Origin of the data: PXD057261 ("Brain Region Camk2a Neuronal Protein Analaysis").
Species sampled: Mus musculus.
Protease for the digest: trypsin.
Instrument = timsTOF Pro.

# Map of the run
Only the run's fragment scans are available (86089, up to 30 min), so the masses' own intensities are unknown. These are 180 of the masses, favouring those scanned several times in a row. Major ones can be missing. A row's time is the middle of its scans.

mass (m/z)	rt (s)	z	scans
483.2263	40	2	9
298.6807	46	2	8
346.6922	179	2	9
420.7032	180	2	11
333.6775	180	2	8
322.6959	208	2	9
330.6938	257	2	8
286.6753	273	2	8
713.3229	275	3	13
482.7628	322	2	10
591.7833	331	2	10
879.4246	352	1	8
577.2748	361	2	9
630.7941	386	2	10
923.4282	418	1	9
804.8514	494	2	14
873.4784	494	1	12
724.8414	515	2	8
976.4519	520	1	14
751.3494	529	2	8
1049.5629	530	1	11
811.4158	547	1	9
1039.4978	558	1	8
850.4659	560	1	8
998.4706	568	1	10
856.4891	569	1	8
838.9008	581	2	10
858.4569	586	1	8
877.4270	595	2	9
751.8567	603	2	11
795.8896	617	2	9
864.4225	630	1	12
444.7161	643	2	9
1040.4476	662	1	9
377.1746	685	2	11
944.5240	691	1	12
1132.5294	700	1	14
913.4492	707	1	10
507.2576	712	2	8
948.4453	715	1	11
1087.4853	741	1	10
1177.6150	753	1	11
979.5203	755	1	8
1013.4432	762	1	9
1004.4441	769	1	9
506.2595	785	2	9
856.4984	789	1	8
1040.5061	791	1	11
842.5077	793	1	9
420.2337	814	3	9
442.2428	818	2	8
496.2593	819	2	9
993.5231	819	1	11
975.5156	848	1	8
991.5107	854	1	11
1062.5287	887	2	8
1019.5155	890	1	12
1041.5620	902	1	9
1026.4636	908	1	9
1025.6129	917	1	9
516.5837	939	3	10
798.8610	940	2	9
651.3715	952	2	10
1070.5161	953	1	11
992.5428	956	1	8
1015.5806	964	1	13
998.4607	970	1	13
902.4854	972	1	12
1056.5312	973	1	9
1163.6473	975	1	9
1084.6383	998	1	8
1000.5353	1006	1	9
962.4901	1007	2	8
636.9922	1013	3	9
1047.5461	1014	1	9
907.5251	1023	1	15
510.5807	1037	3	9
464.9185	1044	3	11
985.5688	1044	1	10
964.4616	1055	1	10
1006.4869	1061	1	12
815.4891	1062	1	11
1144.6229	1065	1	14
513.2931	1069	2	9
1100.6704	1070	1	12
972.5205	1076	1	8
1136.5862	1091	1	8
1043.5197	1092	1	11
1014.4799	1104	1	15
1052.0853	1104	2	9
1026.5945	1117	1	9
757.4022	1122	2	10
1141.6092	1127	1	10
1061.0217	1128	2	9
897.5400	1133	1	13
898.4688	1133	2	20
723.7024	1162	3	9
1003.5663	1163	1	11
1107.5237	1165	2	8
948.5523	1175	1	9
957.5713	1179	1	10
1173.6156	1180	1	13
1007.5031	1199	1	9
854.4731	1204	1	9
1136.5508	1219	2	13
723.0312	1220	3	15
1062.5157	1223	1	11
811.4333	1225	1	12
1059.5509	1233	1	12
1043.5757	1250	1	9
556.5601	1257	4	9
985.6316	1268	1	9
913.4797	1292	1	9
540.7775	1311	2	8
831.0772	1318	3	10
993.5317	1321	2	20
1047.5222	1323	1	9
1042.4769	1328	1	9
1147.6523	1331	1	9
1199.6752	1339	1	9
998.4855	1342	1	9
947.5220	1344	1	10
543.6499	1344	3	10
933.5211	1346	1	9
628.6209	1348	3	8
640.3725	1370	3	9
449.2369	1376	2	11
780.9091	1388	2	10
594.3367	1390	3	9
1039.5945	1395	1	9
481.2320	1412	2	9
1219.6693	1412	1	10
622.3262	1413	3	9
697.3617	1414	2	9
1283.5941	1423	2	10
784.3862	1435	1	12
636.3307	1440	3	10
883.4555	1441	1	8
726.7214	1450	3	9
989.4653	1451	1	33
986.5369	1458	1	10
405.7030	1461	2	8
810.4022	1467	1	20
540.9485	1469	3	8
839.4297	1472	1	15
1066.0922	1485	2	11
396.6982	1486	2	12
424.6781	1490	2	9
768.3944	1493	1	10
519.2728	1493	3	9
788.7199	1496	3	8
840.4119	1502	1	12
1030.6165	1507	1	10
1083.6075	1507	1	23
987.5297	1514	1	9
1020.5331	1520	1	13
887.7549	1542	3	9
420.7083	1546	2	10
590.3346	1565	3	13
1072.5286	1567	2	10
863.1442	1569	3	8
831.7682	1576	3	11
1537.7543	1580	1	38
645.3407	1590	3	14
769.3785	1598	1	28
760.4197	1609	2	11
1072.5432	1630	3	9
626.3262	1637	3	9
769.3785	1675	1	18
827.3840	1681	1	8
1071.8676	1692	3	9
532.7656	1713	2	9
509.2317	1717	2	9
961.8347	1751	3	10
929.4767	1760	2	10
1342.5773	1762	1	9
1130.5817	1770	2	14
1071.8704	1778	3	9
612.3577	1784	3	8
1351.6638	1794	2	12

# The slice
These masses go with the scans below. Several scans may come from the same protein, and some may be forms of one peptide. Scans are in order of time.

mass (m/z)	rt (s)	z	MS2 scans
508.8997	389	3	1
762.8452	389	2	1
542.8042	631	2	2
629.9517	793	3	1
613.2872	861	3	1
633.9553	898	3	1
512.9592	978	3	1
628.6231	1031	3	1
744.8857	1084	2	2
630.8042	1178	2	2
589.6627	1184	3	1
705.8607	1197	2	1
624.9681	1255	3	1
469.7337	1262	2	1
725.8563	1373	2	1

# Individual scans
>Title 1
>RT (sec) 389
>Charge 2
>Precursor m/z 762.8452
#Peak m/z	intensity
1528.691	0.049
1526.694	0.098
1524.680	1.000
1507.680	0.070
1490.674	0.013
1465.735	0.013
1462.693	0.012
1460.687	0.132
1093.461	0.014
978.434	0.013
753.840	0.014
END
Peptide candidates:
1. [Formyl]-KM[Oxidation]KDTDSEEEIR (30%)
2. K[Formyl]M[Oxidation]KDTDSEEEIR (10%)
Fragment annotation (first sequence):
- 753.840: p-H2O^2+
- 978.434: y8
- 1093.461: y9
- 1524.680: p

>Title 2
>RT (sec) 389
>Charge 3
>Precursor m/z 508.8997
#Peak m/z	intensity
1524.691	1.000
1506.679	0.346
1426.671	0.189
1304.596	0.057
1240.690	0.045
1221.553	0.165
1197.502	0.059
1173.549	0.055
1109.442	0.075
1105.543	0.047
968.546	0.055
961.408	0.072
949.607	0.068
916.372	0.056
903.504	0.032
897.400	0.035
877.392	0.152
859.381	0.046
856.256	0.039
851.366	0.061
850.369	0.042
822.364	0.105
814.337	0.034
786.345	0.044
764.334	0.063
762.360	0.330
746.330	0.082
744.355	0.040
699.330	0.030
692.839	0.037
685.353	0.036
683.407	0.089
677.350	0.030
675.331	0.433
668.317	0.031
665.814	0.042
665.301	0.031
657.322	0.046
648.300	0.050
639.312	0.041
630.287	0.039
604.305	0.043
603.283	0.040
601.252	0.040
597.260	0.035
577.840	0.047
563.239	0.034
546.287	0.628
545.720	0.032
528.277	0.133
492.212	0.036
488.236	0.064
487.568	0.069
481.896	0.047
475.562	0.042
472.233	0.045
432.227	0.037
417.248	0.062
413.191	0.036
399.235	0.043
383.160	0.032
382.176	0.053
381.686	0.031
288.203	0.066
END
Peptide candidates:
1. [Formyl]-KM[Oxidation]KDTDSEEEIR (45%)
2. K[Formyl]M[Oxidation]KDTDSEEEIR (35%)
3. KM[Oxidation]K[Formyl]DTDSEEEIR (10%)
Fragment annotation (first sequence):
- 288.203: y2
- 381.686: y6^2+
- 399.235: y3-H2O
- 417.248: y3
- 432.227: b3
- 487.568: p-CH4SO^3+
- 492.212: internal M[Oxidation]KDT
- 528.277: y4-H2O
- 545.720: b9-H2O^2+
- 546.287: y4
- 630.287: b5-H2O
- 648.300: b5
- 657.322: y5-H2O
- 675.331: y5
- 699.330: b6-CH4SO
- 744.355: y6-H2O
- 762.360: y6
- 822.364: a7
- 850.369: b7
- 859.381: y7-H2O
- 877.392: y7
- 961.408: b8-H2O
- 1221.553: y10
- 1304.596: y11-CH4SO
- 1524.691: p

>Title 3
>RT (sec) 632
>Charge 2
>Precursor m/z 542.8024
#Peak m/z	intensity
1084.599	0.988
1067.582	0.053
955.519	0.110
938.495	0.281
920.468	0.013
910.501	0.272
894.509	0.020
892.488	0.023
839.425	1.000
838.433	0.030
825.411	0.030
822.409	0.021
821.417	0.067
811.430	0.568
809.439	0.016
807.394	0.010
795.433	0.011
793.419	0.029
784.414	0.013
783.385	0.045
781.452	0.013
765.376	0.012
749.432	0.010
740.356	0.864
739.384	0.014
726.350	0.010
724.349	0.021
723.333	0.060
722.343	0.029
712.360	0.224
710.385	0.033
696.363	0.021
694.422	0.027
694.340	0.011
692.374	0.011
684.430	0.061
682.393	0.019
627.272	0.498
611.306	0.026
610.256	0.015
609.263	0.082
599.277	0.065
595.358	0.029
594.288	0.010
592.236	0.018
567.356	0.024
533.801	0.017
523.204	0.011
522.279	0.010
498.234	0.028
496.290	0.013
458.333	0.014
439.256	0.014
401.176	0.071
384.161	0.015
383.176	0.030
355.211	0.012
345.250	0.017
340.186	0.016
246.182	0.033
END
Peptide candidates:
1. EDRPELVVK (99%)
Fragment annotation:
- 246.182: y2
- 340.186: internal PEL
- 345.250: y3
- 401.176: b3
- 439.256: internal PELV
- 458.333: y4
- 496.290: internal RPEL
- 498.234: b4
- 533.801: p-H2O^2+
- 599.277: a5
- 609.263: b5-H2O
- 627.272: b5
- 684.430: y6
- 712.360: a6
- 722.343: b6-H2O
- 723.333: b6-NH3
- 740.356: b6
- 811.430: a7
- 821.417: b7-H2O
- 839.425: b7
- 910.501: a8
- 938.495: b8
- 1084.599: p

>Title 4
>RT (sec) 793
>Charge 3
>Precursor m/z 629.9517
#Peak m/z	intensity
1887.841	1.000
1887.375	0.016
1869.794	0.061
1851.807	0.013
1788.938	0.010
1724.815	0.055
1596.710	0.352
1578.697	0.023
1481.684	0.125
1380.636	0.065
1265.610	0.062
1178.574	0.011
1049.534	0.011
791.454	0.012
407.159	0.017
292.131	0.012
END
Peptide candidates:
1. M[Dioxidation]KDTDSEEEIREAFR (75%)
Fragment annotation:
- 292.131: b2
- 407.159: b3
- 791.454: y6
- 1049.534: y8
- 1178.574: y9
- 1265.610: y10
- 1380.636: y11
- 1481.684: y12
- 1578.697: y13-H2O
- 1596.710: y13
- 1724.815: y14
- 1887.841: p

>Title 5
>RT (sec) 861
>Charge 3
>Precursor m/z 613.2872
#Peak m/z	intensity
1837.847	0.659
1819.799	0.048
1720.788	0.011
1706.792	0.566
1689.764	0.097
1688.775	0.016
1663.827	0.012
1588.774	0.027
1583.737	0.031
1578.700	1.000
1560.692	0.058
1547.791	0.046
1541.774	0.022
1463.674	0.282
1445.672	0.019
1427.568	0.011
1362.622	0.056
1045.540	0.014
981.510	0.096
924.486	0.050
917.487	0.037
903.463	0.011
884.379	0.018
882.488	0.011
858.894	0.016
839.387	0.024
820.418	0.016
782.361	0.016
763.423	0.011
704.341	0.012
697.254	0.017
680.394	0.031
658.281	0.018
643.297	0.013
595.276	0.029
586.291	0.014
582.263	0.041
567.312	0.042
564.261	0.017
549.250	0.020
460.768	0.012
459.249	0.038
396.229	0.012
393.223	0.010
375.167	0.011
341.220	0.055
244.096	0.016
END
Peptide candidates:
1. MKDTD[Dehydrated]SEEEIREAFR (15%)
2. MKDTDS[Dehydrated]EEEIREAFR (10%)
3. MKDTDSE[Dehydrated]EEIREAFR (5%)
4. MKDTDSEE[Dehydrated]EIREAFR (5%)
Fragment annotation (first sequence):
- 375.167: b3
- 393.223: y3
- 396.229: y6^2+
- 903.463: y7-NH3
- 1362.622: y11
- 1445.672: y12-H2O
- 1463.674: y12
- 1560.692: y13-H2O
- 1578.700: y13
- 1688.775: y14-H2O
- 1689.764: y14-NH3
- 1706.792: y14

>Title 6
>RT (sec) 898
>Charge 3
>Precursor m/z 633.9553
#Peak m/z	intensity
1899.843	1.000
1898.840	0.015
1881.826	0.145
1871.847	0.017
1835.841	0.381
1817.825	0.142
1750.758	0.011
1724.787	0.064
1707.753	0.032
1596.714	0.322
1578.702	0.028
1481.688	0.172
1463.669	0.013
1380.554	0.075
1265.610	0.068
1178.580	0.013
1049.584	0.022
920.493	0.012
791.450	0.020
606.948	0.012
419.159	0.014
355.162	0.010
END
Peptide candidates:
1. [Formyl]-M[Oxidation]KDTDSEEEIREAFR (90%)
Fragment annotation:
- 355.162: b3-CH4SO
- 419.159: b3
- 791.450: y6
- 920.493: y7
- 1178.580: y9
- 1265.610: y10
- 1463.669: y12-H2O
- 1481.688: y12
- 1578.702: y13-H2O
- 1596.714: y13
- 1899.843: p

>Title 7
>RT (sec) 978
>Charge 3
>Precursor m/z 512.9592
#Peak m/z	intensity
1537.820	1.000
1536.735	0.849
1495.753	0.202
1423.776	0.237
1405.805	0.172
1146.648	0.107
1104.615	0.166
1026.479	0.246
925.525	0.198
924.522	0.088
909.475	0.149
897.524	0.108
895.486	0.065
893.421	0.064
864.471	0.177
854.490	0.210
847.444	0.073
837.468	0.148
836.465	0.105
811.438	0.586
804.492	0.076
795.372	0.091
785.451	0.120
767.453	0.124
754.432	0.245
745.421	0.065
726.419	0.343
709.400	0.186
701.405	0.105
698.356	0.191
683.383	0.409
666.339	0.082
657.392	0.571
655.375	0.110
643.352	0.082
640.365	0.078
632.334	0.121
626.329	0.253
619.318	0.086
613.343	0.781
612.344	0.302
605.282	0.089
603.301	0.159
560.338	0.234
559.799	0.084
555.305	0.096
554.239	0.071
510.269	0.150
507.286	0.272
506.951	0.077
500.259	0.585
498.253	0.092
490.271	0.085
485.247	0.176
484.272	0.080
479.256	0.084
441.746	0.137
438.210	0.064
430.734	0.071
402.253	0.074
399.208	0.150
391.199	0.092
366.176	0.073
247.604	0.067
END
Peptide candidates:
1. INRDIAQLLTHSR (99%)
Fragment annotation:
- 399.208: y3
- 500.259: y4
- 506.951: p-H2O^3+
- 507.286: p-NH3^3+
- 612.344: b5
- 613.343: y5
- 655.375: y11^2+
- 683.383: b6
- 709.400: y6-NH3
- 726.419: y6
- 811.438: b7
- 836.465: y7-H2O
- 837.468: y7-NH3
- 854.490: y7
- 924.522: b8
- 925.525: y8
- 1423.776: y12
Probably mixed in: HLDFLKQPLATQK (3+), giving b3 366.176, y5 560.338, b5 626.329, y6 657.392, y7 785.451

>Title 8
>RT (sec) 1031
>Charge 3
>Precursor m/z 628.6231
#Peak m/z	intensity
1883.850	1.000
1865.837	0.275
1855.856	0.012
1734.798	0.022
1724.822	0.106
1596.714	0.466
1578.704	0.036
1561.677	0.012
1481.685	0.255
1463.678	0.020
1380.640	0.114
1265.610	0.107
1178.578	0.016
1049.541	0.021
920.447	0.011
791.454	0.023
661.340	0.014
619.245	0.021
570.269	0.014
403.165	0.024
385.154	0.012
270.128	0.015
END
Against scan 6, this peptide measures about 16.00 Da lighter. Shared peaks include that scan's y6, y9, y10, y12 and y13. Moved by the same mass: that scan's b3 to 403.165.
Peptide candidates:
1. [Formyl]-MKDTDSEEEIREAFR (90%)
Fragment annotation:
- 270.128: b2-H2O
- 385.154: b3-H2O
- 403.165: b3
- 619.245: b5
- 661.340: y5-NH3
- 791.454: y6
- 1049.541: y8
- 1178.578: y9
- 1265.610: y10
- 1380.640: y11
- 1463.678: y12-H2O
- 1481.685: y12
- 1578.704: y13-H2O
- 1596.714: y13
- 1724.822: y14
- 1883.850: p

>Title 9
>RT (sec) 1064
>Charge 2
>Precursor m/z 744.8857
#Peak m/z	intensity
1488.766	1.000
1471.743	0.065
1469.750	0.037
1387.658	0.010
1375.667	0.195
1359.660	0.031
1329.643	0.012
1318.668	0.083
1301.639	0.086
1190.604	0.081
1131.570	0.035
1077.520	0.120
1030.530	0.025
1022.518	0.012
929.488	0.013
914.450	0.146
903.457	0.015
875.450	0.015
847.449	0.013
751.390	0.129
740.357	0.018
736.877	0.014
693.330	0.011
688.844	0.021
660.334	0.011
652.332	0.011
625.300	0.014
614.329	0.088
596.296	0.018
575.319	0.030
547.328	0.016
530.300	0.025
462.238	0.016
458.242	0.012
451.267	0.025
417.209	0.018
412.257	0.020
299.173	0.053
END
Peptide candidates:
1. IGQLYYHYYLR (99%)
Fragment annotation:
- 299.173: b3
- 412.257: b4
- 451.267: y3
- 462.238: internal GQLY
- 547.328: a5
- 575.319: b5
- 614.329: y4
- 751.390: y5
- 847.449: a7
- 875.450: b7
- 914.450: y6
- 1077.520: y7
- 1190.604: y8
- 1301.639: y9-NH3
- 1318.668: y9
- 1375.667: y10
- 1488.766: p

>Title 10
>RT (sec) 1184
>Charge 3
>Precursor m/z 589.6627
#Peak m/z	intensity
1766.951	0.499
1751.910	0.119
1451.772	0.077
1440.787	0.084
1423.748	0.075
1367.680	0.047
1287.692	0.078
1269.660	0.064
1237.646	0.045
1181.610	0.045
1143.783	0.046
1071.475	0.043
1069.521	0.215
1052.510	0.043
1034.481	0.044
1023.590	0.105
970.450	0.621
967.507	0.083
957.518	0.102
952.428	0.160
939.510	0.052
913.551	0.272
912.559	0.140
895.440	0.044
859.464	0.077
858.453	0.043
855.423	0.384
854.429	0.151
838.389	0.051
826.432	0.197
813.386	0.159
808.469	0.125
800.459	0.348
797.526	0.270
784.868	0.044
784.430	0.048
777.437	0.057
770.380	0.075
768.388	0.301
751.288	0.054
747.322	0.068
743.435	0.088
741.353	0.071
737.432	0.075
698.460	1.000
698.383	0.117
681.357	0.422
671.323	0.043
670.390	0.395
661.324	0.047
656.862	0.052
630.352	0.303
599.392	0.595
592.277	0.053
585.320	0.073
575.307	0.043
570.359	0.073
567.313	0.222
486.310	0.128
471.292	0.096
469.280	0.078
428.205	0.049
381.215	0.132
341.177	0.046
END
Peptide candidates:
1. KPLFIVVDSSNSVAYK (99%)
Fragment annotation:
- 341.177: y6^2+
- 381.215: y3
- 469.280: b4-NH3
- 486.310: b4
- 567.313: y5
- 599.392: b5
- 681.357: y6
- 698.460: b6
- 768.388: y7
- 797.526: b7
- 838.389: y8-NH3
- 855.423: y8
- 912.559: b8
- 952.428: y9-H2O
- 970.450: y9
- 1069.521: y10
- 1287.692: b12
- 1440.787: b14-NH3
Probably mixed in: KGVNLPGAAVDLPAVSEK (3+), giving b8 737.432, y7 743.435, b9 808.469, y8 858.453

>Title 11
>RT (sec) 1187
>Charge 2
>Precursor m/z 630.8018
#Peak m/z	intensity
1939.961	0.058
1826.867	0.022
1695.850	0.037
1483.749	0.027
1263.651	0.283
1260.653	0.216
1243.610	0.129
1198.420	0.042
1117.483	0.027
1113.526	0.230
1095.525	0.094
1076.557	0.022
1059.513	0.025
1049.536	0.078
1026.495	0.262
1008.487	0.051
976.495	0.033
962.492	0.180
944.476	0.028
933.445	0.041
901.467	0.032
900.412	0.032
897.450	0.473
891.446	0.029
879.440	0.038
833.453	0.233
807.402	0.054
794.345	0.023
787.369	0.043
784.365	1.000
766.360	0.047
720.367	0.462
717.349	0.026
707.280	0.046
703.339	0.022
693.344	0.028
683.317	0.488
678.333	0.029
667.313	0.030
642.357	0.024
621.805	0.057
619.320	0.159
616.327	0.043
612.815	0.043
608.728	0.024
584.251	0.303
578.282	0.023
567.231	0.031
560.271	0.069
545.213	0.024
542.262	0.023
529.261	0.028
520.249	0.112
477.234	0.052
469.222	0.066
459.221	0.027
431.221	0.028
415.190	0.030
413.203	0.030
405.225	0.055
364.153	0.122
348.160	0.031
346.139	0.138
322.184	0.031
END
Peptide candidates:
1. FSELTVDM[Oxidation]FR (99%)
Fragment annotation:
- 322.184: y2
- 346.139: b3-H2O
- 364.153: b3
- 405.225: y3-CH4SO
- 459.221: b4-H2O
- 469.222: y3
- 477.234: b4
- 520.249: y4-CH4SO
- 560.271: b5-H2O
- 578.282: b5
- 584.251: y4
- 619.320: y5-CH4SO
- 683.317: y5
- 720.367: y6-CH4SO
- 766.360: y6-H2O
- 784.365: y6
- 833.453: y7-CH4SO
- 879.440: y7-H2O
- 897.450: y7
- 962.492: y8-CH4SO
- 1008.487: y8-H2O
- 1026.495: y8
- 1095.525: y9-H2O
- 1113.526: y9

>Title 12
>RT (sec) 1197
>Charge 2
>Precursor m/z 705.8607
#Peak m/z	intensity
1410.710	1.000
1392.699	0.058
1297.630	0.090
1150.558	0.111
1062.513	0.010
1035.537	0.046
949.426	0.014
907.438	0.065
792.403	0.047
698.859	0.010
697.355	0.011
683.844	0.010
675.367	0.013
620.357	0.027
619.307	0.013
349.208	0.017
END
Peptide candidates:
1. LFDKDGDGTITTK (99%)
Fragment annotation:
- 349.208: y3
- 619.307: b5
- 620.357: y6
- 697.355: p-NH3^2+
- 792.403: y8
- 907.438: y9
- 949.426: b9
- 1035.537: y10
- 1062.513: b10
- 1150.558: y11
- 1297.630: y12
- 1410.710: p

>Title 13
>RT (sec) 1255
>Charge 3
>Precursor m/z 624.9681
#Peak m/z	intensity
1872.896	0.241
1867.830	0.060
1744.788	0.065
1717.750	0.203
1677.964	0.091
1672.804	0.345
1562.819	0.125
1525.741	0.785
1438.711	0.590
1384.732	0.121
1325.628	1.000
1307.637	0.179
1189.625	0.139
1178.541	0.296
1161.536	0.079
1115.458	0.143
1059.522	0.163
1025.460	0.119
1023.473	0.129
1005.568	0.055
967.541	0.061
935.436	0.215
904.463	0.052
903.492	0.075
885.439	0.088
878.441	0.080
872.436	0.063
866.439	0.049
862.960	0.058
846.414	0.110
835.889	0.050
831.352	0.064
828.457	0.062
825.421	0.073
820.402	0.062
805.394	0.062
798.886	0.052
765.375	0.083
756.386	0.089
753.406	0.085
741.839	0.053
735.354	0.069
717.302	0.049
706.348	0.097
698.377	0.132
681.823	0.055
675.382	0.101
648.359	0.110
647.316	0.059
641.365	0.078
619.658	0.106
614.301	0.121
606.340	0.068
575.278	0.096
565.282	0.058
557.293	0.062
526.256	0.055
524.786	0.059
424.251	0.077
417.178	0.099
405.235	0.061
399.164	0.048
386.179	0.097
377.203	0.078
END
Peptide candidates:
1. EAFSLFDKDGDGTIT[Formyl]TK (45%)
2. EAFSLFDKDGDGTITT[Formyl]K (40%)
Fragment annotation (first sequence):
- 377.203: y3
- 417.178: b4-H2O
- 648.359: y6
- 820.402: y8
- 872.436: y16^2+
- 935.436: y9
- 1161.536: y11-NH3
- 1178.541: y11
- 1325.628: y12
- 1438.711: y13
- 1525.741: y14
- 1672.804: y15
- 1872.896: p

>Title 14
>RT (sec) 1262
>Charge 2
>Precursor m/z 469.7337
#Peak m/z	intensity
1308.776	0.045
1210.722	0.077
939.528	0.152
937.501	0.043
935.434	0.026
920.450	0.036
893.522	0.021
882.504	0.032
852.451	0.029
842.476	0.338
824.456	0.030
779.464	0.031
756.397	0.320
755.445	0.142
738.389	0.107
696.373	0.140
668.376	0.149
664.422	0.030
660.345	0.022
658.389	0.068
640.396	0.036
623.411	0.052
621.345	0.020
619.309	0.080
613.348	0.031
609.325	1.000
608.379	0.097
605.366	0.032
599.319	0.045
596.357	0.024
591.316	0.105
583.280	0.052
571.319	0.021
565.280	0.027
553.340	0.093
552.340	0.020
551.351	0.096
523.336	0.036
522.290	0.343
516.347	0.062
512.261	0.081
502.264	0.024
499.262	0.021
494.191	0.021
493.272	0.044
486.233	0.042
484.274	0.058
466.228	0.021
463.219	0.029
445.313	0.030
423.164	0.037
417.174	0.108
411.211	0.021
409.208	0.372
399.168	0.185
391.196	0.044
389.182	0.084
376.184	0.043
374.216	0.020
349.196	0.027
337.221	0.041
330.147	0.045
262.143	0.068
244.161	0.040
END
Peptide candidates: unidentified

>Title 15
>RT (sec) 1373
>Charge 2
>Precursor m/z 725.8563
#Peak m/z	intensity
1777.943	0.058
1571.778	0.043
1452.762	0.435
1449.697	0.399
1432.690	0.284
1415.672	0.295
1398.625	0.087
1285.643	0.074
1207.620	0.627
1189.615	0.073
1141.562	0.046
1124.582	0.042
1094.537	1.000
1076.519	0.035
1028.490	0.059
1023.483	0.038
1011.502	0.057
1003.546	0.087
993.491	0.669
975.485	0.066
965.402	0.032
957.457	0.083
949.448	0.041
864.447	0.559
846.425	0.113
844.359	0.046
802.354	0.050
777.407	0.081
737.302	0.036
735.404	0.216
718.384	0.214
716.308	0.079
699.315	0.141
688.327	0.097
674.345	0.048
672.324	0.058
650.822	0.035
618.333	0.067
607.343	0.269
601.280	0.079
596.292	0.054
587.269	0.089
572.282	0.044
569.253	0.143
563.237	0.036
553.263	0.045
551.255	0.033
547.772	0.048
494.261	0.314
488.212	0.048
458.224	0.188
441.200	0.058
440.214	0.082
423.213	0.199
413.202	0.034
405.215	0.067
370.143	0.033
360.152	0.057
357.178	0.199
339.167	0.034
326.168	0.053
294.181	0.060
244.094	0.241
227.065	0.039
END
Peptide candidates:
1. DQLTEEQIAEFK (99%)
Fragment annotation:
- 227.065: b2-NH3
- 244.094: b2
- 294.181: y2
- 339.167: b3-H2O
- 357.178: b3
- 405.215: y3-H2O
- 440.214: b4-H2O
- 441.200: b4-NH3
- 458.224: b4
- 494.261: y4
- 547.772: y9^2+
- 569.253: b5-H2O
- 587.269: b5
- 607.343: y5
- 716.308: b6
- 718.384: y6-NH3
- 735.404: y6
- 844.359: b7
- 864.447: y7
- 957.457: b8
- 975.485: y8-H2O
- 993.491: y8
- 1028.490: b9
- 1076.519: y9-H2O
- 1094.537: y9
- 1189.615: y10-H2O
- 1207.620: y10

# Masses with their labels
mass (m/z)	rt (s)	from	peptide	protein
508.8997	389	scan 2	[Formyl]-KM[Oxidation]KDTDSEEEIR (site uncertain)	Calm1 (or a close relative)
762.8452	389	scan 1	[Formyl]-KM[Oxidation]KDTDSEEEIR (only a guess)	Calm1 (or a close relative), if the peptide is right
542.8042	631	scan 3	EDRPELVVK	Scai
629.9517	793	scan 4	M[Dioxidation]KDTDSEEEIREAFR (uncertain)	Calm1 (or a close relative), if the peptide is right
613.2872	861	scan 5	MKDTD[Dehydrated]SEEEIREAFR (only a guess)	Calm1 (or a close relative), if the peptide is right
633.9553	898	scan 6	[Formyl]-M[Oxidation]KDTDSEEEIREAFR	Calm1 (or a close relative)
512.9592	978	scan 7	INRDIAQLLTHSR	Scai
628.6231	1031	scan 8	[Formyl]-MKDTDSEEEIREAFR	Calm1 (or a close relative)
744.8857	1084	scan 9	IGQLYYHYYLR	Scai
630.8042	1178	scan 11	FSELTVDM[Oxidation]FR	Scai
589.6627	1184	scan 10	KPLFIVVDSSNSVAYK	Scai
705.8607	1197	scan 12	LFDKDGDGTITTK	Calm1
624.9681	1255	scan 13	EAFSLFDKDGDGTIT[Formyl]TK (site uncertain)	Calm1
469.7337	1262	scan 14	unknown	-
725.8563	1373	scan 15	DQLTEEQIAEFK	Calm1 (or a close relative)

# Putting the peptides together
- Scans 2, 6, 8, 12, 13 and 15: 5 peptides of Calmodulin-1 (Calm1, P0DP26). These scans cover residues 3-31 and 76-91 of its 149 residues. 3 of the peptides could also come from a close relative. Scans 1, 4 and 5 may belong here too.
- Scans 3, 7, 9, 10 and 11: 5 peptides of Protein SCAI (Scai, Q8C8N2). These scans cover residues 130-140, 169-177, 290-299, 427-442 and 510-522 of its 606 residues.